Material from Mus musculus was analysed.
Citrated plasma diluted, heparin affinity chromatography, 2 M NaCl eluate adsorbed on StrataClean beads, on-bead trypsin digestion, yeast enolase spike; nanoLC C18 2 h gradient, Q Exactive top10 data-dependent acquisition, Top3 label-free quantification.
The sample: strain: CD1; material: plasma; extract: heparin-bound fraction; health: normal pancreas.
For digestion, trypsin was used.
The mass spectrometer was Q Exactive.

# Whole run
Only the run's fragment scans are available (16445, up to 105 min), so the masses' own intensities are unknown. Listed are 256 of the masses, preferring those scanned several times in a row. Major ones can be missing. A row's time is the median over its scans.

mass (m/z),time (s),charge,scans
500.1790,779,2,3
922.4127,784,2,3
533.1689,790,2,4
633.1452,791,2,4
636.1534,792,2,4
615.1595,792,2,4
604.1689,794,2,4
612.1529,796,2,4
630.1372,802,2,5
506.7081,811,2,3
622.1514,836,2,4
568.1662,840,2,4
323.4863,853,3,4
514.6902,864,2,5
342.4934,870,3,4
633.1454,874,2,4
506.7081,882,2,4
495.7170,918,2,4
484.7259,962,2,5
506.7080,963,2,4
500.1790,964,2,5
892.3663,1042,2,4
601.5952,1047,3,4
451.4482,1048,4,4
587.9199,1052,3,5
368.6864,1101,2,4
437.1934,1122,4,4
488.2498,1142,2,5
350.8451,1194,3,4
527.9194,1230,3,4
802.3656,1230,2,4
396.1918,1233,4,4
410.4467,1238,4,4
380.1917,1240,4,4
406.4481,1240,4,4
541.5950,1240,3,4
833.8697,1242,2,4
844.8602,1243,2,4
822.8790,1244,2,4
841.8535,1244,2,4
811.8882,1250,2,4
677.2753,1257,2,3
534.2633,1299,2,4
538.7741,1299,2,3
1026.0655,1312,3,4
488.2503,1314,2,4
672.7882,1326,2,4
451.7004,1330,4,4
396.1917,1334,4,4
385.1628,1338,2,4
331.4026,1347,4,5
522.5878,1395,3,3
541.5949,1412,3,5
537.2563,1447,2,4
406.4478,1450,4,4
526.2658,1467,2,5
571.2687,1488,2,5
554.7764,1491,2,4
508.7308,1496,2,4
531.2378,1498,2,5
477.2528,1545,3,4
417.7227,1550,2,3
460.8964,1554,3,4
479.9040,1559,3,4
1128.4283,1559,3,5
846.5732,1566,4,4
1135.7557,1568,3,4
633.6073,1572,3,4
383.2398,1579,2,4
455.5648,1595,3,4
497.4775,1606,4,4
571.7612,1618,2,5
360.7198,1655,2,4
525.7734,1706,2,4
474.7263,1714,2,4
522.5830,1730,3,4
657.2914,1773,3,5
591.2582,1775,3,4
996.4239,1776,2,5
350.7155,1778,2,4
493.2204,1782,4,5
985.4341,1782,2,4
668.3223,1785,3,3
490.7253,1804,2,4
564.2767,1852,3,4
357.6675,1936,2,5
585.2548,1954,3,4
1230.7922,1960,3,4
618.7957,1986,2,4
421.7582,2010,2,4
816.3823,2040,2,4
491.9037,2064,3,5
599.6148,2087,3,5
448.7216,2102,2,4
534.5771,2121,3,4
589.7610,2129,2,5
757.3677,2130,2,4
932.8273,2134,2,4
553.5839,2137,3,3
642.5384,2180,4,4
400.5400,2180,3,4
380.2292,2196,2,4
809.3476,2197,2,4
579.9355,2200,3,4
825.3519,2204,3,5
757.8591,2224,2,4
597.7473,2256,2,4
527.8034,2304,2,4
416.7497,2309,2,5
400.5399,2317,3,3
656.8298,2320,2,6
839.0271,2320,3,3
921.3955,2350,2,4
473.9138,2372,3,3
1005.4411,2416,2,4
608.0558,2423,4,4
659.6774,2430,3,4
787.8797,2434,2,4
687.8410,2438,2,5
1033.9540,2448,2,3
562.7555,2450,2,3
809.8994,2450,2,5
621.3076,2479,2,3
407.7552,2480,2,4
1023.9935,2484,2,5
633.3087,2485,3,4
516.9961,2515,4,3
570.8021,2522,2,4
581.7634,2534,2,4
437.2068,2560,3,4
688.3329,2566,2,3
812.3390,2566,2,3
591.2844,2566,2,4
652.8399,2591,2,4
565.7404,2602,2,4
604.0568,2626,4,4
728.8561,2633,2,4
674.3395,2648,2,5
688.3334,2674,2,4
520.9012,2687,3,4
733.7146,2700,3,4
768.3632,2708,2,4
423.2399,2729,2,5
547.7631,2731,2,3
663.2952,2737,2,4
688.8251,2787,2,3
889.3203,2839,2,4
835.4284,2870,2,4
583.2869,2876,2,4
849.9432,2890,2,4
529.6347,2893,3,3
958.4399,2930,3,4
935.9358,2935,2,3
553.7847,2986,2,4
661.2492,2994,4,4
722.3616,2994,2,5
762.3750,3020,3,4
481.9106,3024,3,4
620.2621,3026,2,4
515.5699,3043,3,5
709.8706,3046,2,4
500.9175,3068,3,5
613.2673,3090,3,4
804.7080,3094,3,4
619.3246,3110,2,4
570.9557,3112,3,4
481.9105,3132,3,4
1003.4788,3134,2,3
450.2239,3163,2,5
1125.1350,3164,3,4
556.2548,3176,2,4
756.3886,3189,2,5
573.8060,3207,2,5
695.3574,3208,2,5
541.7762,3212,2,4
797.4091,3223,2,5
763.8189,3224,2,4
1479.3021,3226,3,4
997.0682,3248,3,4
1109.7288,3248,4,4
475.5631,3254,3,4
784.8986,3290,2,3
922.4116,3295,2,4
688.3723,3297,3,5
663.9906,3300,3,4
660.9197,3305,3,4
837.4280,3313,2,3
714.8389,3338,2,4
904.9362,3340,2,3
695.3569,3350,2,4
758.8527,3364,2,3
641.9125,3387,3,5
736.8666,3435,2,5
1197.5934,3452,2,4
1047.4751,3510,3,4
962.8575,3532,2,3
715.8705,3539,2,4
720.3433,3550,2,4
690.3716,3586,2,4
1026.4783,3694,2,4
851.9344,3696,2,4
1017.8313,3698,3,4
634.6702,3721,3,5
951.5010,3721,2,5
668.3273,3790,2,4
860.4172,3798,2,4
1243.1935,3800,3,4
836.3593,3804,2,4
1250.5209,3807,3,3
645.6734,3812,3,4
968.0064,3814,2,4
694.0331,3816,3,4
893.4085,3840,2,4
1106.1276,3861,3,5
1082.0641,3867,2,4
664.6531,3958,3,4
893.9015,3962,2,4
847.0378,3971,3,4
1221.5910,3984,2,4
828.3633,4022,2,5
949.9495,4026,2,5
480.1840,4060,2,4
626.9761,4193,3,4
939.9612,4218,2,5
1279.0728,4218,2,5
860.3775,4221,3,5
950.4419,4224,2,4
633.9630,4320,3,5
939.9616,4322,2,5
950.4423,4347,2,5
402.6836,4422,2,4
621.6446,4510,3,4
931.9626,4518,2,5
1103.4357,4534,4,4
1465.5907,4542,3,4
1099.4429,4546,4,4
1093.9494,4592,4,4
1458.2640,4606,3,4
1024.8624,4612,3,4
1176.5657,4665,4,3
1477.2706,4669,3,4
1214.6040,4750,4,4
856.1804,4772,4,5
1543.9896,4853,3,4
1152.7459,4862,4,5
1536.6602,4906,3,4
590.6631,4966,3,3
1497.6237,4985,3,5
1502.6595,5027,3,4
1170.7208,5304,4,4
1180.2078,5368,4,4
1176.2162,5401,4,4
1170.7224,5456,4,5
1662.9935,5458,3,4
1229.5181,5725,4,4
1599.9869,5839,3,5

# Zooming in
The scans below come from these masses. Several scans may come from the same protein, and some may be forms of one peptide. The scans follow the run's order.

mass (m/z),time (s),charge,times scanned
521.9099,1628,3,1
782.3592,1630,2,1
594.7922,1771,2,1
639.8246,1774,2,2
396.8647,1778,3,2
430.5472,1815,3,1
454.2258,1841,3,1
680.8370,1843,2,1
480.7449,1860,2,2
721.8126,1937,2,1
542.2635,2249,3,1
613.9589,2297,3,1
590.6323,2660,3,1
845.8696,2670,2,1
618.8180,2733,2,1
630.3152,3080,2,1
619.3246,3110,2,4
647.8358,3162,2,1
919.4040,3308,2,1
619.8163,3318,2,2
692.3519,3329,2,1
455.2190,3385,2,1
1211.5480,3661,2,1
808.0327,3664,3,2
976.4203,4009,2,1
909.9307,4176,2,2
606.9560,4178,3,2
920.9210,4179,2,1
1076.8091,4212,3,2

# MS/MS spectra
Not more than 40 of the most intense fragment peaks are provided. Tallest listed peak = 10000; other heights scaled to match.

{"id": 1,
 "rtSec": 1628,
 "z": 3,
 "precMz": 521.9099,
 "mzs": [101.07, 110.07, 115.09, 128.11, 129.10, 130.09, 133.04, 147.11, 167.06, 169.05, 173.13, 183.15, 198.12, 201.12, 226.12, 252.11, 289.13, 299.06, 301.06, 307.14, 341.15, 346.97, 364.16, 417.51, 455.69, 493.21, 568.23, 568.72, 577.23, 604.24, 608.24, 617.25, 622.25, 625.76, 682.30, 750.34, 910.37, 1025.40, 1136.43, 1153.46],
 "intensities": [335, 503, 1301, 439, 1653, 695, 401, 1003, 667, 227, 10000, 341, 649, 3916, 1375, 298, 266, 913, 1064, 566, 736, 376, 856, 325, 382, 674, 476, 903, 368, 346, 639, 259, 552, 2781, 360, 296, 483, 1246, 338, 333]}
Top candidate: SLLPQDC[+57.0215]KEEGC[+57.0215]K
Probability: 99%
Protein: Plasma kallikrein (Klkb1, P26262)
Matched peaks: 147.11 (y1); 307.14 (y2); 364.16 (y3); 493.21 (y4); 622.25 (y5); 750.34 (y6); 910.37 (y7); 455.69 (y7++); 1025.40 (y8); 1153.46 (y9); 577.23 (y9++); 625.76 (y10++); 417.51 (y10+++); 682.30 (y11++); 201.12 (b2); 129.10 (y1-H2O); 130.09 (y1-NH3); 289.13 (y2-H2O); 604.24 (y5-H2O); 1136.43 (y9-NH3); 568.23 (y9-H2O++); 568.72 (y9-NH3++); 173.13 (a2); 198.12 (internal-PQ-CO); 226.12 (internal-PQ); 341.15 (internal-PQD); 101.07 (imm Q); 133.04 (imm C(cam))

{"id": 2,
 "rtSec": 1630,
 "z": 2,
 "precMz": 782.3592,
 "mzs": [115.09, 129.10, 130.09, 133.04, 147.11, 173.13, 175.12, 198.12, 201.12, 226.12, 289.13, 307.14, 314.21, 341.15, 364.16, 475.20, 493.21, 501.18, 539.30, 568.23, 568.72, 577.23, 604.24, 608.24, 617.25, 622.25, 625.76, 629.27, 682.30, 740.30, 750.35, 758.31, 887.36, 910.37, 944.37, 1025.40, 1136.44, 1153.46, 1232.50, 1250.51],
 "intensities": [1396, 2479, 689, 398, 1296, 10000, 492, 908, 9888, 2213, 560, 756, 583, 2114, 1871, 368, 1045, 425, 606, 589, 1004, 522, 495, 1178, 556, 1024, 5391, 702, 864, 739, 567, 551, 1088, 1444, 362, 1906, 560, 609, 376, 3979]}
Same neutral mass as scan 1, in a different charge state and at about the same time. Recurring here: scan 1's y5, y6, y7, y8, y9, y9++, y10++ and y11++.
Top candidate: SLLPQDC[+57.0215]KEEGC[+57.0215]K
Probability: 99%
Protein: Plasma kallikrein (Klkb1, P26262)
Matched peaks: 147.11 (y1); 307.14 (y2); 364.16 (y3); 493.21 (y4); 622.25 (y5); 750.35 (y6); 910.37 (y7); 1025.40 (y8); 1153.46 (y9); 577.23 (y9++); 1250.51 (y10); 625.76 (y10++); 682.30 (y11++); 201.12 (b2); 314.21 (b3); 129.10 (y1-H2O); 130.09 (y1-NH3); 289.13 (y2-H2O); 475.20 (y4-H2O); 604.24 (y5-H2O); 1136.44 (y9-NH3); 568.23 (y9-H2O++); 568.72 (y9-NH3++); 1232.50 (y10-H2O); 617.25 (y10-NH3++); 173.13 (a2); 198.12 (internal-PQ-CO); 226.12 (internal-PQ); 341.15 (internal-PQD); 501.18 (internal-PQDC[+57.0215]); 629.27 (internal-PQDC[+57.0215]K); 758.31 (internal-PQDC[+57.0215]KE); 133.04 (imm C(cam))

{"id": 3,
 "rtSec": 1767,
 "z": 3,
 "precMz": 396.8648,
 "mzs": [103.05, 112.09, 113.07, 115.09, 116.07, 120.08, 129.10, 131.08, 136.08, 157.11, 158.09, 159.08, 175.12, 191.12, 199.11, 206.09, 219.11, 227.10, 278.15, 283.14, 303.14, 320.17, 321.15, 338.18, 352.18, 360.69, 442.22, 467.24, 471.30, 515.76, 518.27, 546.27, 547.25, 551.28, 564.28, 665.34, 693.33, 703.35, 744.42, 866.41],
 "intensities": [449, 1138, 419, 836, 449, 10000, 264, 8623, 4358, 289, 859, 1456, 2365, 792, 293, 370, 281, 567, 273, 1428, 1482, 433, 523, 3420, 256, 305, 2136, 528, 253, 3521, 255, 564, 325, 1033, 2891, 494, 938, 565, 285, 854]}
Top candidate: SAFYRPEYR
Probability: 99%
Protein: Plasma kallikrein (Klkb1, P26262)
Matched peaks: 175.12 (y1); 338.18 (y2); 564.28 (y4); 360.69 (y5++); 442.22 (y6++); 515.76 (y7++); 551.28 (y8++); 159.08 (b2); 157.11 (y1-H2O); 158.09 (y1-NH3); 320.17 (y2-H2O); 321.15 (y2-NH3); 546.27 (y4-H2O); 547.25 (y4-NH3); 703.35 (y5-NH3); 352.18 (y5-NH3++); 866.41 (y6-NH3); 131.08 (a2); 278.15 (a3); 191.12 (internal-AF-CO); 199.11 (internal-PE-CO); 219.11 (internal-AF); 227.10 (internal-PE); 467.24 (internal-FYR); 112.09 (imm R-NH3); 120.08 (imm F); 136.08 (imm Y)

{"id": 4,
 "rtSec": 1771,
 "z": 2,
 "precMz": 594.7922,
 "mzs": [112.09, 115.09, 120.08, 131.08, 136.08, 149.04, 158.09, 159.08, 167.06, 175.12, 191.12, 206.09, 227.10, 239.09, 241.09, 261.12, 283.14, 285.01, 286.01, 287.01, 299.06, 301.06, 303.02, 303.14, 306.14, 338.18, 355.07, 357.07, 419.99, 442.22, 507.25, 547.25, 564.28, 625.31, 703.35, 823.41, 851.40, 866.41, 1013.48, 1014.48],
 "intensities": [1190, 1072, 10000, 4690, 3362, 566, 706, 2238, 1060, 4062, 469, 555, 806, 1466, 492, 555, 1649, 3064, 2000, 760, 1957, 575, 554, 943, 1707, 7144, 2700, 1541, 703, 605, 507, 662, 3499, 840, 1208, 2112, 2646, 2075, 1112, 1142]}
The same neutral mass as scan 3, in a different charge state and at about the same time. Recurring here: scan 3's b2, y1, y2, y4 and y6++.
Top candidate: SAFYRPEYR
Probability: 99%
Protein: Plasma kallikrein (Klkb1, P26262)
Matched peaks: 175.12 (y1); 338.18 (y2); 564.28 (y4); 442.22 (y6++); 159.08 (b2); 306.14 (b3); 625.31 (b5); 851.40 (b7); 158.09 (y1-NH3); 547.25 (y4-NH3); 703.35 (y5-NH3); 866.41 (y6-NH3); 1013.48 (y7-NH3); 507.25 (y7-NH3++); 131.08 (a2); 823.41 (a7); 227.10 (internal-PE); 112.09 (imm R-NH3); 120.08 (imm F); 136.08 (imm Y); 1014.48 (y7-NH3 13C)

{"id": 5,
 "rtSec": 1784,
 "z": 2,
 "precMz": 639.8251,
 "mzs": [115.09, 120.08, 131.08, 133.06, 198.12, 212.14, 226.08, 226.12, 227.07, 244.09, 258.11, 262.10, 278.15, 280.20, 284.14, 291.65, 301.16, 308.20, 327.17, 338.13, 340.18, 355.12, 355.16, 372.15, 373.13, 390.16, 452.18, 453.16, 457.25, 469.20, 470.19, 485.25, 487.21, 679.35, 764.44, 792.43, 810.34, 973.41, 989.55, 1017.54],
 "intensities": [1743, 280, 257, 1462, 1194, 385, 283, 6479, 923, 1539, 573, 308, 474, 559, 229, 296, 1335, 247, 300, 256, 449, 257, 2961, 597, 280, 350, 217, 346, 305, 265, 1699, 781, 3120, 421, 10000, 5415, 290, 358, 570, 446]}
Top candidate: SGRPSPPIPQEN
Probability: 99%
Protein: Plasma kallikrein (Klkb1, P26262)
Matched peaks: 133.06 (y1); 262.10 (y2); 390.16 (y3); 487.21 (y4); 301.16 (b3); 485.25 (b5); 291.65 (b6++); 679.35 (b7); 340.18 (b7++); 792.43 (b8); 1017.54 (b10); 244.09 (y2-H2O); 372.15 (y3-H2O); 373.13 (y3-NH3); 469.20 (y4-H2O); 470.19 (y4-NH3); 284.14 (b3-NH3); 457.25 (a5); 764.44 (a8); 989.55 (a10); 308.20 (internal-PPI); 355.16 (internal-PQE)

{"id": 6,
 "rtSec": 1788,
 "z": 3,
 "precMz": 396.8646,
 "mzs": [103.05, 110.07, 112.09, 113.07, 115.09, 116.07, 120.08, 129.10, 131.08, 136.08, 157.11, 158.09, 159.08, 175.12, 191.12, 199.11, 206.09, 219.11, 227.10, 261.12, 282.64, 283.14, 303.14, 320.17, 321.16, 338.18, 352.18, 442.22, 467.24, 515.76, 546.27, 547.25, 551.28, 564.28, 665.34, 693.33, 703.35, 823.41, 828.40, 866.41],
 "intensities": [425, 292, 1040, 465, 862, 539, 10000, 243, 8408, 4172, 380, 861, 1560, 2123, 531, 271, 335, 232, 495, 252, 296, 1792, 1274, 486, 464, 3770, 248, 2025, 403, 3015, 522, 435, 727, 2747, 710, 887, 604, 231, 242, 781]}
The same precursor as scan 3 and at about the same time. Shared peaks include that scan's b2, y1, y2, y4, y6++, y7++ and y8++.
Top candidate: SAFYRPEYR
Probability: 99%
Protein: Plasma kallikrein (Klkb1, P26262)
Matched peaks: 175.12 (y1); 338.18 (y2); 564.28 (y4); 282.64 (y4++); 442.22 (y6++); 515.76 (y7++); 551.28 (y8++); 159.08 (b2); 157.11 (y1-H2O); 158.09 (y1-NH3); 320.17 (y2-H2O); 321.16 (y2-NH3); 546.27 (y4-H2O); 547.25 (y4-NH3); 703.35 (y5-NH3); 352.18 (y5-NH3++); 866.41 (y6-NH3); 131.08 (a2); 191.12 (internal-AF-CO); 199.11 (internal-PE-CO); 219.11 (internal-AF); 227.10 (internal-PE); 467.24 (internal-FYR); 112.09 (imm R-NH3); 120.08 (imm F); 136.08 (imm Y)

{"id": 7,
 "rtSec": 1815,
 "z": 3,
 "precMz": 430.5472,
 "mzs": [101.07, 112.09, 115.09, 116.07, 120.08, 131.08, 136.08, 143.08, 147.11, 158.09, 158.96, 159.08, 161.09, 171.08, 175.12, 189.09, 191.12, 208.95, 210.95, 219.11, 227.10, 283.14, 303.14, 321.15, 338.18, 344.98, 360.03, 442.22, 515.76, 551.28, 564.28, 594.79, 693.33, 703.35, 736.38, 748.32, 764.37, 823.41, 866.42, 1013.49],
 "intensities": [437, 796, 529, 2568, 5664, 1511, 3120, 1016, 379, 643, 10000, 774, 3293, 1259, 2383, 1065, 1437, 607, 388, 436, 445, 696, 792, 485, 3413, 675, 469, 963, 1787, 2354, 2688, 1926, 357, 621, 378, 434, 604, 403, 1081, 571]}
Relative to scan 3, this peptide measures about 101.05 Da heavier. Recurring here: scan 3's y1, y2, y4, y6++, y7++ and y8++.
Top candidate: TSAFYRPEYR
Probability: 99%
Protein: Plasma kallikrein (Klkb1, P26262)
Matched peaks: 175.12 (y1); 338.18 (y2); 564.28 (y4); 442.22 (y6++); 515.76 (y7++); 551.28 (y8++); 594.79 (y9++); 189.09 (b2); 823.41 (b7); 158.09 (y1-NH3); 321.15 (y2-NH3); 703.35 (y5-NH3); 866.42 (y6-NH3); 1013.49 (y7-NH3); 171.08 (b2-H2O); 161.09 (a2); 131.08 (internal-SA-CO); 159.08 (internal-SA); 191.12 (internal-AF-CO); 219.11 (internal-AF); 227.10 (internal-PE); 112.09 (imm R-NH3); 120.08 (imm F); 136.08 (imm Y)

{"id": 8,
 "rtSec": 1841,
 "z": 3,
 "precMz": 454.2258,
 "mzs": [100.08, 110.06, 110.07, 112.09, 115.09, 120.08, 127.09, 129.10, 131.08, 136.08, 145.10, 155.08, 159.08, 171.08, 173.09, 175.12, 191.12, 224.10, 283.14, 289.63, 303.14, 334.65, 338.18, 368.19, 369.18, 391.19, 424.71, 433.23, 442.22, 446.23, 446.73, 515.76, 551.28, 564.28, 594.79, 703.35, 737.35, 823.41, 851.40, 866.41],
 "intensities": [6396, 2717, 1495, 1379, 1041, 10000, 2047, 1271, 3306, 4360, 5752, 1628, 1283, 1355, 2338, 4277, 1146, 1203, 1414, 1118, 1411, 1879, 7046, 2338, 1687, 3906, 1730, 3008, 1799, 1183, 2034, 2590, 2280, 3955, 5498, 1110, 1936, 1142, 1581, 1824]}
Against scan 7, the neutral mass is about 71.04 Da heavier. Shared peaks include scan 7's y1, y2, y4, y6++, y7++, y8++ and y9++.
Top candidate: ATSAFYRPEYR
Probability: 99%
Protein: Plasma kallikrein (Klkb1, P26262)
Matched peaks: 175.12 (y1); 338.18 (y2); 564.28 (y4); 442.22 (y6++); 515.76 (y7++); 551.28 (y8++); 594.79 (y9++); 173.09 (b2); 703.35 (y5-NH3); 866.41 (y6-NH3); 155.08 (b2-H2O); 145.10 (a2); 131.08 (internal-SA-CO); 159.08 (internal-SA); 112.09 (imm R-NH3); 120.08 (imm F); 136.08 (imm Y)

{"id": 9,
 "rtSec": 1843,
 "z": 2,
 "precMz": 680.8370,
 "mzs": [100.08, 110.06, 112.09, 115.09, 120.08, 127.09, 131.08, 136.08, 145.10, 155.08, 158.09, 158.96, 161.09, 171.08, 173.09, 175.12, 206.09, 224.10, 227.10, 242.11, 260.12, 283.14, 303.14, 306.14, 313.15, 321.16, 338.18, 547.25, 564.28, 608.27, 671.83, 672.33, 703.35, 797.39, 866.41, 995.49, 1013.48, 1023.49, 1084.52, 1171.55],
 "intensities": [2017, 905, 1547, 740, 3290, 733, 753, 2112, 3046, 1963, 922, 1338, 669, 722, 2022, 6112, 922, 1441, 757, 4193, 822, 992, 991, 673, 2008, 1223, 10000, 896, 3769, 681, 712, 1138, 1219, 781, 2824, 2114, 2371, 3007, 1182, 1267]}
Same neutral mass as scan 8, at another charge and at about the same time. Shared peaks include scan 8's b2, y1, y2 and y4.
Top candidate: ATSAFYRPEYR
Probability: 99%
Protein: Plasma kallikrein (Klkb1, P26262)
Matched peaks: 175.12 (y1); 338.18 (y2); 564.28 (y4); 173.09 (b2); 260.12 (b3); 797.39 (b7); 1023.49 (b9); 158.09 (y1-NH3); 321.16 (y2-NH3); 547.25 (y4-NH3); 703.35 (y5-NH3); 866.41 (y6-NH3); 1013.48 (y7-NH3); 1084.52 (y8-NH3); 1171.55 (y9-NH3); 155.08 (b2-H2O); 242.11 (b3-H2O); 313.15 (b4-H2O); 145.10 (a2); 995.49 (a9); 671.83 (precursor-H2O++); 227.10 (internal-PE); 306.14 (internal-SAF); 112.09 (imm R-NH3); 120.08 (imm F); 136.08 (imm Y); 672.33 (precursor-H2O++ 13C)

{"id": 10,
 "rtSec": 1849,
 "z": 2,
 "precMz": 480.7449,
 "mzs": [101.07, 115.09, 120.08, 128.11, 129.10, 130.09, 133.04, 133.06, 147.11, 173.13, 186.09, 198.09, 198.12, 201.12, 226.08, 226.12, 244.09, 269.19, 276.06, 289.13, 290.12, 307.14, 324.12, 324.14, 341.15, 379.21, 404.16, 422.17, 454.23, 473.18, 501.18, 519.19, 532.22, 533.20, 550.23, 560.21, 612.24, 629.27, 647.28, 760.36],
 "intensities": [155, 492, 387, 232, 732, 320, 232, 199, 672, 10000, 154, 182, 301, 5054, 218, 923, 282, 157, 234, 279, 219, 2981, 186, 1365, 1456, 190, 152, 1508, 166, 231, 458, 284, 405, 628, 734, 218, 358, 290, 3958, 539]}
Against scan 2, this peptide measures about 603.23 Da lighter. Recurring here: scan 2's b2, y1 and y2. Moved by the same mass, divided by the ion's charge: scan 2's y8 to 422.17 (y3 here), y9 to 550.23 (y4 here), y10 to 647.28 (y5 here), y10++ to 324.14 (y5++ here).
Top candidate: SLLPQDC[+57.0215]K
Probability: 99%
Protein: Plasma kallikrein (Klkb1, P26262)
Matched peaks: 147.11 (y1); 307.14 (y2); 422.17 (y3); 550.23 (y4); 647.28 (y5); 324.14 (y5++); 760.36 (y6); 201.12 (b2); 129.10 (y1-H2O); 130.09 (y1-NH3); 289.13 (y2-H2O); 290.12 (y2-NH3); 404.16 (y3-H2O); 532.22 (y4-H2O); 533.20 (y4-NH3); 629.27 (y5-H2O); 173.13 (a2); 198.12 (internal-PQ-CO); 226.12 (internal-PQ); 244.09 (internal-QD); 276.06 (internal-DC[+57.0215]); 341.15 (internal-PQD); 454.23 (internal-LPQD); 501.18 (internal-PQDC[+57.0215]); 101.07 (imm Q); 133.04 (imm C(cam))

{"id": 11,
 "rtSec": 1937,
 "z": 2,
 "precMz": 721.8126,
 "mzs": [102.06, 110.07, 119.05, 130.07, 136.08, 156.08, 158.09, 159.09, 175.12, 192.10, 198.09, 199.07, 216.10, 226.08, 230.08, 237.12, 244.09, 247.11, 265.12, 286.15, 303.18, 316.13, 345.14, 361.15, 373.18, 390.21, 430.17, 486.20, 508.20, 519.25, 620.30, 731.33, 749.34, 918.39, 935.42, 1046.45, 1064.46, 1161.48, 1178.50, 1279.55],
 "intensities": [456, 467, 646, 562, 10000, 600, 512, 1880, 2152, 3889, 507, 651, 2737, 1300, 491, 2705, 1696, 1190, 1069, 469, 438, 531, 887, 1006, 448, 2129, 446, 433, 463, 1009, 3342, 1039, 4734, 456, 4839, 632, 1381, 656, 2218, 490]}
Top candidate: YTNEWETESQR
Probability: 99%
Protein: Plasma kallikrein (Klkb1, P26262)
Matched peaks: 175.12 (y1); 303.18 (y2); 390.21 (y3); 519.25 (y4); 620.30 (y5); 749.34 (y6); 935.42 (y7); 1064.46 (y8); 1178.50 (y9); 1279.55 (y10); 265.12 (b2); 508.20 (b4); 158.09 (y1-NH3); 286.15 (y2-NH3); 373.18 (y3-NH3); 731.33 (y6-H2O); 918.39 (y7-NH3); 1046.45 (y8-H2O); 1161.48 (y9-NH3); 247.11 (b2-H2O); 361.15 (b3-H2O); 237.12 (a2); 198.09 (internal-TN-H2O); 216.10 (internal-TN); 226.08 (internal-NE-H2O); 244.09 (internal-NE); 316.13 (internal-EW); 345.14 (internal-TNE); 430.17 (internal-NEW); 102.06 (imm E); 136.08 (imm Y); 159.09 (imm W)

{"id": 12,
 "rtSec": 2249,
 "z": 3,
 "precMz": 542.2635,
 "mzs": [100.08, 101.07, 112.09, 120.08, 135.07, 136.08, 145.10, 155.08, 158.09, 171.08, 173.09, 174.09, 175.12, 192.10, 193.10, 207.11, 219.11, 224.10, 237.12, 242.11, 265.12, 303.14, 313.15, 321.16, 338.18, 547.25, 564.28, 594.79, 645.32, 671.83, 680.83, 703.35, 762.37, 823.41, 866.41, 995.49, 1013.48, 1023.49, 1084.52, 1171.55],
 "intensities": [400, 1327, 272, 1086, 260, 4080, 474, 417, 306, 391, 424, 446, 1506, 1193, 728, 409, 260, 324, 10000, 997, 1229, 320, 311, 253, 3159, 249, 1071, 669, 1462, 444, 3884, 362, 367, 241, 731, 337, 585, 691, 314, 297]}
Compared with scan 9, the neutral mass is about 264.11 Da heavier. Recurring here: scan 9's y1, y2 and y4.
Top candidate: TYATSAFYRPEYR
Probability: 99%
Protein: Plasma kallikrein (Klkb1, P26262)
Matched peaks: 175.12 (y1); 338.18 (y2); 564.28 (y4); 594.79 (y9++); 645.32 (y10++); 680.83 (y11++); 762.37 (y12++); 265.12 (b2); 158.09 (y1-NH3); 321.16 (y2-NH3); 547.25 (y4-NH3); 703.35 (y5-NH3); 866.41 (y6-NH3); 1013.48 (y7-NH3); 1084.52 (y8-NH3); 1171.55 (y9-NH3); 671.83 (y11-H2O++); 237.12 (a2); 145.10 (internal-AT-CO); 155.08 (internal-AT-H2O); 173.09 (internal-AT); 219.11 (internal-AF); 112.09 (imm R-NH3); 120.08 (imm F); 136.08 (imm Y)

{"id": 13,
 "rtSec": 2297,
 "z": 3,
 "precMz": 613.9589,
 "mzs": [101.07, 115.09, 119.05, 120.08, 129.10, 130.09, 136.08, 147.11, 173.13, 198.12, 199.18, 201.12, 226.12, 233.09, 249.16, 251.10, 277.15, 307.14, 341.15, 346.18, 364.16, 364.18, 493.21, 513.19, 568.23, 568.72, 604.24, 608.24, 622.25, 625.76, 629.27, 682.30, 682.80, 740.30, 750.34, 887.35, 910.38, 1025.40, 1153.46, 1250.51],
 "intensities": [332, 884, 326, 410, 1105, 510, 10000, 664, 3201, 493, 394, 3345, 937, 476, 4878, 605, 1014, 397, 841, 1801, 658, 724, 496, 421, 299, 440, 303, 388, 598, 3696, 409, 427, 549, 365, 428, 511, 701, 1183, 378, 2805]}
Relative to scan 1, this peptide measures about 276.15 Da heavier. The peaks in common include scan 1's y4, y5, y6, y7, y8, y9, y10++ and y11++.
Top candidate: IYSLLPQDC[+57.0215]KEEGC[+57.0215]K
Probability: 99%
Protein: Plasma kallikrein (Klkb1, P26262)
Matched peaks: 147.11 (y1); 307.14 (y2); 364.16 (y3); 493.21 (y4); 622.25 (y5); 750.34 (y6); 910.38 (y7); 1025.40 (y8); 1153.46 (y9); 1250.51 (y10); 625.76 (y10++); 682.30 (y11++); 277.15 (b2); 364.18 (b3); 129.10 (y1-H2O); 130.09 (y1-NH3); 604.24 (y5-H2O); 568.23 (y9-H2O++); 568.72 (y9-NH3++); 346.18 (b3-H2O); 249.16 (a2); 173.13 (internal-SL-CO); 198.12 (internal-PQ-CO); 201.12 (internal-SL); 226.12 (internal-PQ); 233.09 (internal-YS-H2O); 251.10 (internal-YS); 341.15 (internal-PQD); 629.27 (internal-PQDC[+57.0215]K); 101.07 (imm Q); 136.08 (imm Y); 682.80 (y11++ 13C)

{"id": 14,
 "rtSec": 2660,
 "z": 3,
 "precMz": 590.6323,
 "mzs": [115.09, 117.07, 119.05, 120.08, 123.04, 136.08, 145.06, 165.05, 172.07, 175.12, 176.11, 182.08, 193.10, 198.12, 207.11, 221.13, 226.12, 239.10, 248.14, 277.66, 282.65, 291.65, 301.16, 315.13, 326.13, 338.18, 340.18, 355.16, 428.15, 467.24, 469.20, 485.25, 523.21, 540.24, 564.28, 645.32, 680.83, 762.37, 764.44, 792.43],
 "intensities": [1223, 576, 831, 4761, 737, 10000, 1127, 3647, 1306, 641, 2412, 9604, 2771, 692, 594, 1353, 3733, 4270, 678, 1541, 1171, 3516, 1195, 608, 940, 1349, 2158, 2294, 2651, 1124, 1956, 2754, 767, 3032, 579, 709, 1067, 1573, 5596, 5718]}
Relative to scan 5, the neutral mass is about 491.24 Da heavier. The peaks in common include scan 5's b3, b5, b6++, b7++ and b8.
Top candidate: SGRPSPPIPQENAISGY
Probability: 99%
Protein: Plasma kallikrein (Klkb1, P26262)
Matched peaks: 182.08 (y1); 239.10 (y2); 326.13 (y3); 145.06 (b2); 301.16 (b3); 485.25 (b5); 291.65 (b6++); 340.18 (b7++); 792.43 (b8); 467.24 (b5-H2O); 282.65 (b6-H2O++); 117.07 (a2); 764.44 (a8); 198.12 (internal-PQ-CO); 226.12 (internal-PQ); 315.13 (internal-ENA); 355.16 (internal-PQE); 469.20 (internal-PQEN); 540.24 (internal-PQENA); 136.08 (imm Y)

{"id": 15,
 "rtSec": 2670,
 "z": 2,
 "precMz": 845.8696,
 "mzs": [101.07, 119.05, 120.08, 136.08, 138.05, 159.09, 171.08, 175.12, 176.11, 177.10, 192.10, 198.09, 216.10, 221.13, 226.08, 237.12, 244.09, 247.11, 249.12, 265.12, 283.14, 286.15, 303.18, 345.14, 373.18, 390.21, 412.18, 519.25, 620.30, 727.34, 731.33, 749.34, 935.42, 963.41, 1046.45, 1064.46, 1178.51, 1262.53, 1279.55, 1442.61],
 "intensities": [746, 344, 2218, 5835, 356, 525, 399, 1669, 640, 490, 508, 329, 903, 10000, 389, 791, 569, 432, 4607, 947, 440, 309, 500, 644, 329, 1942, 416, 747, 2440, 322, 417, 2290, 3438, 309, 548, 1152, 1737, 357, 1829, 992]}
Against scan 11, this peptide measures about 248.11 Da heavier. Recurring here: that scan's y3, y4, y5, y6, y7, y8, y9 and y10.
Top candidate: TFYTNEWETESQR
Probability: 99%
Protein: Plasma kallikrein (Klkb1, P26262)
Matched peaks: 175.12 (y1); 303.18 (y2); 390.21 (y3); 519.25 (y4); 620.30 (y5); 749.34 (y6); 935.42 (y7); 1064.46 (y8); 1178.51 (y9); 1279.55 (y10); 1442.61 (y11); 249.12 (b2); 412.18 (b3); 286.15 (y2-NH3); 373.18 (y3-NH3); 731.33 (y6-H2O); 1046.45 (y8-H2O); 1262.53 (y10-NH3); 221.13 (a2); 198.09 (internal-TN-H2O); 216.10 (internal-TN); 226.08 (internal-NE-H2O); 237.12 (internal-YT-CO); 244.09 (internal-NE); 247.11 (internal-YT-H2O); 265.12 (internal-YT); 345.14 (internal-TNE); 101.07 (imm Q); 120.08 (imm F); 136.08 (imm Y); 159.09 (imm W)

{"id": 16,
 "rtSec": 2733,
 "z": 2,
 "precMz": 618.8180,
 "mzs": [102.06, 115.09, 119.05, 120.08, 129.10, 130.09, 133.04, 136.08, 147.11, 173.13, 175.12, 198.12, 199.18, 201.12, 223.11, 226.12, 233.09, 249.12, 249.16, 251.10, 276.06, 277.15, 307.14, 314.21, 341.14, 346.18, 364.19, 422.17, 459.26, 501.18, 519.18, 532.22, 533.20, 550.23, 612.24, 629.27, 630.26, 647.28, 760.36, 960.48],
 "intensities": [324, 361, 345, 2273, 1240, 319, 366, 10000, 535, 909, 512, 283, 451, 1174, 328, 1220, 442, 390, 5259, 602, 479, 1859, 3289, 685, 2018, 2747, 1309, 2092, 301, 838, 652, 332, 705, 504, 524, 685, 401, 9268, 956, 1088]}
Relative to scan 10, this peptide measures about 276.15 Da heavier. Shared peaks include scan 10's y1, y2, y3, y4, y5 and y6.
Top candidate: IYSLLPQDC[+57.0215]K
Probability: 99%
Protein: Plasma kallikrein (Klkb1, P26262)
Matched peaks: 147.11 (y1); 307.14 (y2); 422.17 (y3); 550.23 (y4); 647.28 (y5); 760.36 (y6); 960.48 (y8); 277.15 (b2); 364.19 (b3); 129.10 (y1-H2O); 130.09 (y1-NH3); 532.22 (y4-H2O); 533.20 (y4-NH3); 629.27 (y5-H2O); 630.26 (y5-NH3); 346.18 (b3-H2O); 459.26 (b4-H2O); 249.16 (a2); 173.13 (internal-SL-CO); 198.12 (internal-PQ-CO); 201.12 (internal-SL); 223.11 (internal-YS-CO); 226.12 (internal-PQ); 233.09 (internal-YS-H2O); 251.10 (internal-YS); 276.06 (internal-DC[+57.0215]); 314.21 (internal-SLL); 341.14 (internal-PQD); 501.18 (internal-PQDC[+57.0215]); 133.04 (imm C(cam)); 136.08 (imm Y)

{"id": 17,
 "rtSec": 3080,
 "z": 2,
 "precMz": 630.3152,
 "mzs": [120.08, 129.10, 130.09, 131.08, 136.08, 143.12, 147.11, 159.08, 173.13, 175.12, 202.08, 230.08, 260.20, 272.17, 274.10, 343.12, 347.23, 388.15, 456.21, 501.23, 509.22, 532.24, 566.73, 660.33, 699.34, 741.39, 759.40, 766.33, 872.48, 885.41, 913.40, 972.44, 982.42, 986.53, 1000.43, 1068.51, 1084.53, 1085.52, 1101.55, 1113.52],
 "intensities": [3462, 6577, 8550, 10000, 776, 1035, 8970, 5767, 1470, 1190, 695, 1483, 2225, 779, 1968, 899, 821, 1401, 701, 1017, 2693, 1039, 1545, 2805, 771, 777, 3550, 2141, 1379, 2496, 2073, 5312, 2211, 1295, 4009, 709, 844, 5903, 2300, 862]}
Top candidate: no reliable match

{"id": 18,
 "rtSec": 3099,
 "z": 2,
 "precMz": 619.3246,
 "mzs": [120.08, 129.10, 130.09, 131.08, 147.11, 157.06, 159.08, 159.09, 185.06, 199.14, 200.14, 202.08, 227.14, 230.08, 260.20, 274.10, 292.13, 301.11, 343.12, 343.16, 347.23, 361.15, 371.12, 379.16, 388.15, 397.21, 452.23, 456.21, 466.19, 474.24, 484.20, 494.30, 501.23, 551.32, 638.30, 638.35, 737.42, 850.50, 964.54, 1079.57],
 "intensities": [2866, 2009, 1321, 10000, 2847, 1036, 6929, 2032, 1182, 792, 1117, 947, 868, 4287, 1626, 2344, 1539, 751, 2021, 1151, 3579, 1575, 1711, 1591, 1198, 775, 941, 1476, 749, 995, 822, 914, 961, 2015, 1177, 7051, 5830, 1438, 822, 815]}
Top candidate: SADNLVSGFSLK
Probability: 99%
Protein: Plasma kallikrein (Klkb1, P26262)
Matched peaks: 147.11 (y1); 260.20 (y2); 347.23 (y3); 494.30 (y4); 551.32 (y5); 638.35 (y6); 737.42 (y7); 850.50 (y8); 964.54 (y9); 1079.57 (y10); 159.08 (b2); 274.10 (b3); 388.15 (b4); 501.23 (b5); 129.10 (y1-H2O); 130.09 (y1-NH3); 371.12 (b4-NH3); 484.20 (b5-NH3); 131.08 (a2); 202.08 (internal-DN-CO); 230.08 (internal-DN); 292.13 (internal-SGF); 301.11 (internal-ADN); 343.16 (internal-DNL); 379.16 (internal-SGFS); 120.08 (imm F)

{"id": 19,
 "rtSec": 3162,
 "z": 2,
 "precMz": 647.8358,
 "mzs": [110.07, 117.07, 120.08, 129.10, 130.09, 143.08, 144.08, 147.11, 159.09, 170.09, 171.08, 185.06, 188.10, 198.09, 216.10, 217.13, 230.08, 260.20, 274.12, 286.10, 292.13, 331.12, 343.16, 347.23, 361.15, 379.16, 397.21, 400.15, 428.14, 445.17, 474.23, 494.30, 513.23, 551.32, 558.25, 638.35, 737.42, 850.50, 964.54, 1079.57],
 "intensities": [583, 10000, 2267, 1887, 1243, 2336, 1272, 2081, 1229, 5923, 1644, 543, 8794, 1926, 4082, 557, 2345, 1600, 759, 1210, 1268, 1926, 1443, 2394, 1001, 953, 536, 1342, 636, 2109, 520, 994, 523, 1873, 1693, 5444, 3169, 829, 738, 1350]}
Relative to scan 18, this peptide measures about 57.02 Da heavier. The peaks in common include that scan's y3, y4, y5, y6, y7, y8, y9 and y10. Moved by the same mass: scan 18's b2 to 216.10, b3 to 331.12, b4 to 445.17, b5 to 558.25.
Top candidate: [+57.0215]-SADNLVSGFSLK
Probability: 65%
Protein: Plasma kallikrein (Klkb1, P26262), if the peptide is right
Matched peaks: 147.11 (y1); 260.20 (y2); 347.23 (y3); 494.30 (y4); 551.32 (y5); 638.35 (y6); 737.42 (y7); 850.50 (y8); 964.54 (y9); 1079.57 (y10); 216.10 (b2); 331.12 (b3); 445.17 (b4); 558.25 (b5); 129.10 (y1-H2O); 130.09 (y1-NH3); 198.09 (b2-H2O); 428.14 (b4-NH3); 117.07 (a1); 188.10 (a2); 230.08 (internal-DN); 274.12 (internal-SGF-H2O); 292.13 (internal-SGF); 343.16 (internal-DNL); 379.16 (internal-SGFS); 120.08 (imm F)

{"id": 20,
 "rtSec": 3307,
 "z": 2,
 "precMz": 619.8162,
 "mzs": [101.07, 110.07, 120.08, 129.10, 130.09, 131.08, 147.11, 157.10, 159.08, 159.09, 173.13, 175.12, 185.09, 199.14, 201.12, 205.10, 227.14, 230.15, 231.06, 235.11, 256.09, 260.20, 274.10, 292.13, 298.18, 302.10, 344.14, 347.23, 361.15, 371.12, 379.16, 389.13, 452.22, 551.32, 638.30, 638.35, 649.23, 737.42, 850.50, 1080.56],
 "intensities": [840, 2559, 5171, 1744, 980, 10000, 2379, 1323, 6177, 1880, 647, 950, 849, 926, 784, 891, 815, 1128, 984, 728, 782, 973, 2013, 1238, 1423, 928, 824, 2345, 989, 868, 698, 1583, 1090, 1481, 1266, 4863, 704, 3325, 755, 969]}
Relative to scan 18, this peptide measures about 0.98 Da heavier. Shared peaks include scan 18's b3, y1, y2, y3, y5, y6, y7 and y8. Moved by the same mass: scan 18's b4 to 389.13, y10 to 1080.56.
Top candidate: SADN[+0.9840]LVSGFSLK
Probability: 99%
Protein: Plasma kallikrein (Klkb1, P26262)
Matched peaks: 147.11 (y1); 260.20 (y2); 347.23 (y3); 551.32 (y5); 638.35 (y6); 737.42 (y7); 850.50 (y8); 1080.56 (y10); 159.08 (b2); 274.10 (b3); 389.13 (b4); 129.10 (y1-H2O); 130.09 (y1-NH3); 256.09 (b3-H2O); 371.12 (b4-H2O); 131.08 (a2); 173.13 (internal-SL-CO); 201.12 (internal-SL); 231.06 (internal-DN[+0.9840]); 235.11 (internal-FS); 292.13 (internal-SGF); 302.10 (internal-ADN[+0.9840]); 344.14 (internal-DN[+0.9840]L); 379.16 (internal-SGFS); 120.08 (imm F)

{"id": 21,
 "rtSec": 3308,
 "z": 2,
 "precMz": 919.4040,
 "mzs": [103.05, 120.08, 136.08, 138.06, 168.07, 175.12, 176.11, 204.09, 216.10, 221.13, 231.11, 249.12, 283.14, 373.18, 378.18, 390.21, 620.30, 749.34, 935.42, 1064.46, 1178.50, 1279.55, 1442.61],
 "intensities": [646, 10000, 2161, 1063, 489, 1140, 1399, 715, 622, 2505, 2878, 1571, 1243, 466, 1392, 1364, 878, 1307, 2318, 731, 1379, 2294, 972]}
Relative to scan 15, the neutral mass is about 147.07 Da heavier. The peaks in common include scan 15's y3, y5, y6, y7, y8, y9, y10 and y11.
Top candidate: FTFYTNEWETESQR
Probability: 99%
Protein: Plasma kallikrein (Klkb1, P26262)
Matched peaks: 175.12 (y1); 390.21 (y3); 620.30 (y5); 749.34 (y6); 935.42 (y7); 1064.46 (y8); 1178.50 (y9); 1279.55 (y10); 1442.61 (y11); 249.12 (b2); 373.18 (y3-NH3); 231.11 (b2-H2O); 378.18 (b3-H2O); 221.13 (a2); 216.10 (internal-TN); 120.08 (imm F); 136.08 (imm Y)

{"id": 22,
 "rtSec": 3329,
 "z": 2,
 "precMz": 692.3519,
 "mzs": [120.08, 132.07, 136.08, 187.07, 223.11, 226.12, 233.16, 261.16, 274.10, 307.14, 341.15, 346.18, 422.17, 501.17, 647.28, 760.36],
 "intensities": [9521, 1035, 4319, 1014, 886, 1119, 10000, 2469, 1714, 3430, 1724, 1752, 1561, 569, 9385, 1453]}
Against scan 16, the neutral mass is about 147.07 Da heavier. Recurring here: scan 16's y2, y3, y5 and y6.
Top candidate: FIYSLLPQDC[+57.0215]K
Probability: 99%
Protein: Plasma kallikrein (Klkb1, P26262)
Matched peaks: 307.14 (y2); 422.17 (y3); 647.28 (y5); 760.36 (y6); 261.16 (b2); 233.16 (a2); 226.12 (internal-PQ); 341.15 (internal-PQD); 501.17 (internal-PQDC[+57.0215]); 120.08 (imm F); 136.08 (imm Y)

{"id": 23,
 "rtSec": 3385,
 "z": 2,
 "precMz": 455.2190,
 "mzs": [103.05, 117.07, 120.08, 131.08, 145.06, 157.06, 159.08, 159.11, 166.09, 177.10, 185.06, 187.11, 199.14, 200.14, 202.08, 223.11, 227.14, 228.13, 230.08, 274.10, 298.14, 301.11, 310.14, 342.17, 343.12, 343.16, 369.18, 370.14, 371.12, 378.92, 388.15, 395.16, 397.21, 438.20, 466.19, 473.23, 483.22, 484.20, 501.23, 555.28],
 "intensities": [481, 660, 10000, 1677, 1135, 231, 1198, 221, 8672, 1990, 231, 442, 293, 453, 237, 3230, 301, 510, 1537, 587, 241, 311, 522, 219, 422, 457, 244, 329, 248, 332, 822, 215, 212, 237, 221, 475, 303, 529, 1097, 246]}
Against scan 18, the neutral mass is about 328.21 Da lighter. Shared peaks include that scan's b2, b3, b4 and b5. Shifted by that mass: that scan's y4 to 166.09 (y1 here), y5 to 223.11 (y2 here), y6 to 310.14 (y3 here).
Top candidate: SADNLVSGF
Probability: 99%
Protein: Plasma kallikrein (Klkb1, P26262)
Matched peaks: 166.09 (y1); 223.11 (y2); 310.14 (y3); 159.08 (b2); 274.10 (b3); 388.15 (b4); 501.23 (b5); 370.14 (b4-H2O); 371.12 (b4-NH3); 483.22 (b5-H2O); 484.20 (b5-NH3); 131.08 (a2); 473.23 (a5); 117.07 (internal-SG-CO); 145.06 (internal-SG); 159.11 (internal-VS-CO); 187.11 (internal-VS); 200.14 (internal-NL-CO); 202.08 (internal-DN-CO); 228.13 (internal-NL); 230.08 (internal-DN); 301.11 (internal-ADN); 343.16 (internal-DNL); 120.08 (imm F)

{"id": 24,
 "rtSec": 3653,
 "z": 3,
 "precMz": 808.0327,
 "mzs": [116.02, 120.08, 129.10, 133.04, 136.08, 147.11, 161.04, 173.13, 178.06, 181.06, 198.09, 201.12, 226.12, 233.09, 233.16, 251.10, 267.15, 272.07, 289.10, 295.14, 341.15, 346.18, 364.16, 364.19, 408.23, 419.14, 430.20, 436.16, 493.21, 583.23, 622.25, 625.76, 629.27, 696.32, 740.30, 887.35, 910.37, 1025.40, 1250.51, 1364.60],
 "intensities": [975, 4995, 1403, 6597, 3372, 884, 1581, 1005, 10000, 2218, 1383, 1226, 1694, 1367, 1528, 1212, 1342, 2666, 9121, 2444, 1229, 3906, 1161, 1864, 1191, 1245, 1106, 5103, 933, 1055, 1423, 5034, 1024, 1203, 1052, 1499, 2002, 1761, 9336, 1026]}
Compared with scan 13, this peptide measures about 582.22 Da heavier. The peaks in common include scan 13's y1, y3, y4, y5, y7, y8, y10 and y10++.
Top candidate: C[+57.0215]QFFIYSLLPQDC[+57.0215]KEEGC[+57.0215]K
Probability: 99%
Protein: Plasma kallikrein (Klkb1, P26262)
Matched peaks: 147.11 (y1); 364.16 (y3); 493.21 (y4); 622.25 (y5); 910.37 (y7); 1025.40 (y8); 1250.51 (y10); 625.76 (y10++); 289.10 (b2); 436.16 (b3); 583.23 (b4); 696.32 (b5); 129.10 (y1-H2O); 272.07 (b2-NH3); 419.14 (b3-NH3); 133.04 (a1); 173.13 (internal-SL-CO); 201.12 (internal-SL); 226.12 (internal-PQ); 233.09 (internal-YS-H2O); 251.10 (internal-YS); 267.15 (internal-FF-CO); 295.14 (internal-FF); 341.15 (internal-PQD); 346.18 (internal-IYS-H2O); 364.19 (internal-IYS); 408.23 (internal-FFI); 629.27 (internal-PQDC[+57.0215]K); 120.08 (imm F); 136.08 (imm Y)

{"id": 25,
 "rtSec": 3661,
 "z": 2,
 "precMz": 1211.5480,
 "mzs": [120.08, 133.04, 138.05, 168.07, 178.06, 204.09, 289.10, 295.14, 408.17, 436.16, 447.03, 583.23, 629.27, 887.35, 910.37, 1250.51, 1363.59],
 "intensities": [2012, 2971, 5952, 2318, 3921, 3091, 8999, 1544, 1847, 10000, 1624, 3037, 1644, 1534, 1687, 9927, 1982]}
Same neutral mass as scan 24, at another charge and at about the same time. Recurring here: that scan's b2, b3, b4, y7 and y10.
Top candidate: C[+57.0215]QFFIYSLLPQDC[+57.0215]KEEGC[+57.0215]K
Probability: 90%
Protein: Plasma kallikrein (Klkb1, P26262)
Matched peaks: 910.37 (y7); 1250.51 (y10); 1363.59 (y11); 289.10 (b2); 436.16 (b3); 583.23 (b4); 133.04 (a1); 408.17 (a3); 295.14 (internal-FF); 629.27 (internal-PQDC[+57.0215]K); 120.08 (imm F)

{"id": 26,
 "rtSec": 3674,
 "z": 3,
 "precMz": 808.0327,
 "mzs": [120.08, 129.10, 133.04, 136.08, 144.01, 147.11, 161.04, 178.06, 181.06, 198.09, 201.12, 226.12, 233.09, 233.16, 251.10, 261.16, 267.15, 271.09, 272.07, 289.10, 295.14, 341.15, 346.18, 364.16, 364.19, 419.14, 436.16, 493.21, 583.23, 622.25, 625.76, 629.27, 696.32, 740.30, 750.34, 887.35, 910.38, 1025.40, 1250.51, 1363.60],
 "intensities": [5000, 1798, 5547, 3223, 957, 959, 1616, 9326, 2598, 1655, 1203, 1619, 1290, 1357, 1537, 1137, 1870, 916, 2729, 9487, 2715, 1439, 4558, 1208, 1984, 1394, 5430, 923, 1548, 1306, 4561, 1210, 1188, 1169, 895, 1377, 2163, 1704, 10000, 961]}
Same precursor as scan 24 and at about the same time. Shared peaks include that scan's y1, y3, y4, y5, y7, y8, y10 and y10++.
Top candidate: C[+57.0215]QFFIYSLLPQDC[+57.0215]KEEGC[+57.0215]K
Probability: 99%
Protein: Plasma kallikrein (Klkb1, P26262)
Matched peaks: 147.11 (y1); 364.16 (y3); 493.21 (y4); 622.25 (y5); 750.34 (y6); 910.38 (y7); 1025.40 (y8); 1250.51 (y10); 625.76 (y10++); 1363.60 (y11); 289.10 (b2); 436.16 (b3); 583.23 (b4); 696.32 (b5); 129.10 (y1-H2O); 271.09 (b2-H2O); 272.07 (b2-NH3); 419.14 (b3-NH3); 133.04 (a1); 201.12 (internal-SL); 226.12 (internal-PQ); 233.09 (internal-YS-H2O); 233.16 (internal-FI-CO); 251.10 (internal-YS); 261.16 (internal-FI); 267.15 (internal-FF-CO); 295.14 (internal-FF); 341.15 (internal-PQD); 346.18 (internal-IYS-H2O); 364.19 (internal-IYS); 629.27 (internal-PQDC[+57.0215]K); 120.08 (imm F); 136.08 (imm Y)

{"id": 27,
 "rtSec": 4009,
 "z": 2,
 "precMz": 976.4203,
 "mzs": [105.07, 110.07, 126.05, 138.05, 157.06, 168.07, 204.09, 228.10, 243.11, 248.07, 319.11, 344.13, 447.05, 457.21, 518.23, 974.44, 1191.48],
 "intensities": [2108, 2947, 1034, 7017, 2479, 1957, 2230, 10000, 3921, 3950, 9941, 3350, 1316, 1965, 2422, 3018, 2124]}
Top candidate: SC[+57.0215]ALSEIGC[+57.0215]PMDIFQHS
Probability: 90%
Protein: Plasma kallikrein (Klkb1, P26262)
Matched peaks: 243.11 (y2); 518.23 (y4); 974.44 (y8); 1191.48 (y10); 248.07 (b2); 319.11 (b3); 344.13 (internal-PMD); 457.21 (internal-PMDI); 110.07 (imm H)

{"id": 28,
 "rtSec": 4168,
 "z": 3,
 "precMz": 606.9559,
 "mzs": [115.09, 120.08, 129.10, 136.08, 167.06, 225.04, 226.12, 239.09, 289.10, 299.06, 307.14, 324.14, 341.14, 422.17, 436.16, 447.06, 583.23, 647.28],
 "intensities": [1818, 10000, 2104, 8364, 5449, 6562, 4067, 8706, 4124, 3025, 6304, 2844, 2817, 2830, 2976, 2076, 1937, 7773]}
Compared with scan 22, this peptide measures about 435.16 Da heavier. Recurring here: that scan's y2, y3 and y5.
Top candidate: C[+57.0215]QFFIYSLLPQDC[+57.0215]K
Probability: 90%
Protein: Plasma kallikrein (Klkb1, P26262)
Matched peaks: 307.14 (y2); 422.17 (y3); 647.28 (y5); 324.14 (y5++); 289.10 (b2); 436.16 (b3); 583.23 (b4); 129.10 (y1-H2O); 226.12 (internal-PQ); 341.14 (internal-PQD); 120.08 (imm F); 136.08 (imm Y)

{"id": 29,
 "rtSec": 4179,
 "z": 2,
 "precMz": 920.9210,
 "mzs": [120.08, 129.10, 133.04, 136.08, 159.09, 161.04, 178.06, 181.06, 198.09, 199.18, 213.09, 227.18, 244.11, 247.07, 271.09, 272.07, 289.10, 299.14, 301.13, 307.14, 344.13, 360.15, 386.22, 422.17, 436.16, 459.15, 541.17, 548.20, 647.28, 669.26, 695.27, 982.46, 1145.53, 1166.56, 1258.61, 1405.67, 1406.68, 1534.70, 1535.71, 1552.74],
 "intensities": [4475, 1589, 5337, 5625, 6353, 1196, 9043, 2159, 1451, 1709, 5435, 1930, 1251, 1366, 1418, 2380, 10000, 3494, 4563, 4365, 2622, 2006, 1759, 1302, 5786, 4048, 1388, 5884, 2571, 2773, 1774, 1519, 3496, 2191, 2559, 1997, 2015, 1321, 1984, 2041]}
Compared with scan 28, this peptide measures about 21.98 Da heavier. The peaks in common include scan 28's b2, b3 and y2. Shifted by that mass: that scan's y5 to 669.26.
Top candidate: C[+57.0215]QFFIYSLLPQDC[+57.0215]K with a sodium ion in place of a proton (+21.982 Da); the site is not settled
Probability: 90%
Protein: Plasma kallikrein (Klkb1, P26262)
Matched peaks: 307.14 (y2); 669.26 (y5); 982.46 (y8); 1145.53 (y9); 1258.61 (y10); 1405.67 (y11); 1552.74 (y12); 289.10 (b2); 436.16 (b3); 1534.70 (b12); 129.10 (y1-H2O); 1535.71 (y12-NH3); 271.09 (b2-H2O); 272.07 (b2-NH3); 133.04 (a1); 199.18 (internal-LL-CO); 227.18 (internal-LL); 120.08 (imm F); 136.08 (imm Y); 1406.68 (y11 13C)

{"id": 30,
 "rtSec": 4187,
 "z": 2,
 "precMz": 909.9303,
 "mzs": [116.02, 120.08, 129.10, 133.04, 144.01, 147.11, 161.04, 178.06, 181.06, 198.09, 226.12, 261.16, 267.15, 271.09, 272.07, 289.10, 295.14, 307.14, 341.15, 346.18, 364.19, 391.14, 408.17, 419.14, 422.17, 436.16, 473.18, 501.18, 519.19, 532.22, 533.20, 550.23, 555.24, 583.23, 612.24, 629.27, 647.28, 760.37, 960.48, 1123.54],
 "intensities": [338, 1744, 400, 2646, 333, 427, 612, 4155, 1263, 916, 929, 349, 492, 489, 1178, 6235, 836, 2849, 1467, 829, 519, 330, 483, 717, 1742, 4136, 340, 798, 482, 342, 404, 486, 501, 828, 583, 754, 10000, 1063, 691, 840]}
Same neutral mass as scan 28, at another charge and at about the same time. The peaks in common include that scan's b2, b3, b4, y2, y3 and y5.
Top candidate: C[+57.0215]QFFIYSLLPQDC[+57.0215]K
Probability: 99%
Protein: Plasma kallikrein (Klkb1, P26262)
Matched peaks: 147.11 (y1); 307.14 (y2); 422.17 (y3); 550.23 (y4); 647.28 (y5); 760.37 (y6); 960.48 (y8); 1123.54 (y9); 289.10 (b2); 436.16 (b3); 583.23 (b4); 129.10 (y1-H2O); 532.22 (y4-H2O); 533.20 (y4-NH3); 629.27 (y5-H2O); 271.09 (b2-H2O); 272.07 (b2-NH3); 419.14 (b3-NH3); 133.04 (a1); 408.17 (a3); 555.24 (a4); 226.12 (internal-PQ); 261.16 (internal-FI); 267.15 (internal-FF-CO); 295.14 (internal-FF); 341.15 (internal-PQD); 346.18 (internal-IYS-H2O); 364.19 (internal-IYS); 501.18 (internal-PQDC[+57.0215]); 120.08 (imm F)

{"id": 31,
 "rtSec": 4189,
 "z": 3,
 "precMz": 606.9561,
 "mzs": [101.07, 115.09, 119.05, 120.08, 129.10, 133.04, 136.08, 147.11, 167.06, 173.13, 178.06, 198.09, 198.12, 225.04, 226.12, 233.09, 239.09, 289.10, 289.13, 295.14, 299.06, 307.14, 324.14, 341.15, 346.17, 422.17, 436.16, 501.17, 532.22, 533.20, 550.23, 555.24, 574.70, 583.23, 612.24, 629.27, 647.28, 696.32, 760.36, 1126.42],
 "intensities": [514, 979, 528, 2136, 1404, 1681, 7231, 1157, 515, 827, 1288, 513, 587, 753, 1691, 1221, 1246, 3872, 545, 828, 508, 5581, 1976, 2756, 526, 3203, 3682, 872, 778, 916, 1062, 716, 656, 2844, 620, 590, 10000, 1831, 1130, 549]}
The same neutral mass as scan 30, in a different charge state and at about the same time. Shared peaks include that scan's b3, b4, y1, y2, y3, y4, y5 and y6.
Top candidate: C[+57.0215]QFFIYSLLPQDC[+57.0215]K
Probability: 99%
Protein: Plasma kallikrein (Klkb1, P26262)
Matched peaks: 147.11 (y1); 307.14 (y2); 422.17 (y3); 550.23 (y4); 647.28 (y5); 324.14 (y5++); 760.36 (y6); 289.10 (b2); 436.16 (b3); 583.23 (b4); 696.32 (b5); 129.10 (y1-H2O); 289.13 (y2-H2O); 532.22 (y4-H2O); 533.20 (y4-NH3); 629.27 (y5-H2O); 133.04 (a1); 555.24 (a4); 198.12 (internal-PQ-CO); 226.12 (internal-PQ); 295.14 (internal-FF); 341.15 (internal-PQD); 501.17 (internal-PQDC[+57.0215]); 101.07 (imm Q); 120.08 (imm F); 136.08 (imm Y)

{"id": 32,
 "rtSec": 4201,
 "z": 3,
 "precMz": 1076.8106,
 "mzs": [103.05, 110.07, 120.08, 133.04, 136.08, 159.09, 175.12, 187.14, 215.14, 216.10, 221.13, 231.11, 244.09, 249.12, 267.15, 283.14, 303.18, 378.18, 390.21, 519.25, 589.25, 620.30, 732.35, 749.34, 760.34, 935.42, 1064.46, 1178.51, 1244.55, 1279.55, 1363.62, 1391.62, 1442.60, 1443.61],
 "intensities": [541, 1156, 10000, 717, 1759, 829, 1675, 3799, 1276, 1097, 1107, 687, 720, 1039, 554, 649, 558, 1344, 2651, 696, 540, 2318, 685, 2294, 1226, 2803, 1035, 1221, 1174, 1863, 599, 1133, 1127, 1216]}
Relative to scan 21, the neutral mass is about 1390.62 Da heavier. Recurring here: that scan's y3, y5, y6, y7, y8, y9, y10 and y11.
Top candidate: TIC[+57.0215]TFHPNC[+57.0215]LFFTFYTNEWETESQR
Probability: 99%
Protein: Plasma kallikrein (Klkb1, P26262)
Matched peaks: 175.12 (y1); 303.18 (y2); 390.21 (y3); 519.25 (y4); 620.30 (y5); 749.34 (y6); 935.42 (y7); 1064.46 (y8); 1178.51 (y9); 1279.55 (y10); 1442.60 (y11); 215.14 (b2); 760.34 (b6); 1244.55 (b10); 1391.62 (b11); 187.14 (a2); 732.35 (a6); 1363.62 (a11); 216.10 (internal-TN); 221.13 (internal-TF-CO); 231.11 (internal-TF-H2O); 244.09 (internal-NE); 249.12 (internal-TF); 110.07 (imm H); 120.08 (imm F); 133.04 (imm C(cam)); 136.08 (imm Y); 159.09 (imm W); 1443.61 (y11 13C)

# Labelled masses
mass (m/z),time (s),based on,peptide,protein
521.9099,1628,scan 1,SLLPQDC[+57.0215]KEEGC[+57.0215]K,Klkb1
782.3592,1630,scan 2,SLLPQDC[+57.0215]KEEGC[+57.0215]K,Klkb1
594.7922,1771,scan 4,SAFYRPEYR,Klkb1
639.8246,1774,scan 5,SGRPSPPIPQEN,Klkb1
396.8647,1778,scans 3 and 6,SAFYRPEYR,Klkb1
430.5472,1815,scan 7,TSAFYRPEYR,Klkb1
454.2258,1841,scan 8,ATSAFYRPEYR,Klkb1
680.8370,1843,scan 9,ATSAFYRPEYR,Klkb1
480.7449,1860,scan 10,SLLPQDC[+57.0215]K,Klkb1
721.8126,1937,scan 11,YTNEWETESQR,Klkb1
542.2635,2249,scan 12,TYATSAFYRPEYR,Klkb1
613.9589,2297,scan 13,IYSLLPQDC[+57.0215]KEEGC[+57.0215]K,Klkb1
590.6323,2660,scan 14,SGRPSPPIPQENAISGY,Klkb1
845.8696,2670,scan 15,TFYTNEWETESQR,Klkb1
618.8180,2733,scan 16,IYSLLPQDC[+57.0215]K,Klkb1
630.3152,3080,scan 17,no label,-
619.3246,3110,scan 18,SADNLVSGFSLK,Klkb1
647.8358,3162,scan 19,[+57.0215]-SADNLVSGFSLK (uncertain),"Klkb1, if the peptide is right"
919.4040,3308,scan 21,FTFYTNEWETESQR,Klkb1
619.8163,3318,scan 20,SADN[+0.9840]LVSGFSLK,Klkb1
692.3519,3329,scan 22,FIYSLLPQDC[+57.0215]K,Klkb1
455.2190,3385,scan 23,SADNLVSGF,Klkb1
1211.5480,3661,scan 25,C[+57.0215]QFFIYSLLPQDC[+57.0215]KEEGC[+57.0215]K,Klkb1
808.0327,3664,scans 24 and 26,C[+57.0215]QFFIYSLLPQDC[+57.0215]KEEGC[+57.0215]K,Klkb1
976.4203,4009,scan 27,SC[+57.0215]ALSEIGC[+57.0215]PMDIFQHS,Klkb1
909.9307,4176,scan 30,C[+57.0215]QFFIYSLLPQDC[+57.0215]K,Klkb1
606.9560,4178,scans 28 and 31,C[+57.0215]QFFIYSLLPQDC[+57.0215]K,Klkb1
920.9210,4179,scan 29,"C[+57.0215]QFFIYSLLPQDC[+57.0215]K and a sodium ion in place of a proton (+21.982 Da), position not fixed by the fragments",Klkb1
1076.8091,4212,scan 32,TIC[+57.0215]TFHPNC[+57.0215]LFFTFYTNEWETESQR,Klkb1

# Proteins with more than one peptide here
- Scans 1, 2, 3, 4, 5, 6, 7, 8, 9, 10, 11, 12, 13, 14, 15, 16, 18, 20, 21, 22, 23, 24, 25, 26, 27, 28, 29, 30, 31 and 32: 20 peptides of Plasma kallikrein (Klkb1, P26262). These scans cover residues 151-163, 181-209, 229-253, 263-279 and 328-346 of its 638 residues. Scan 19 may belong here too.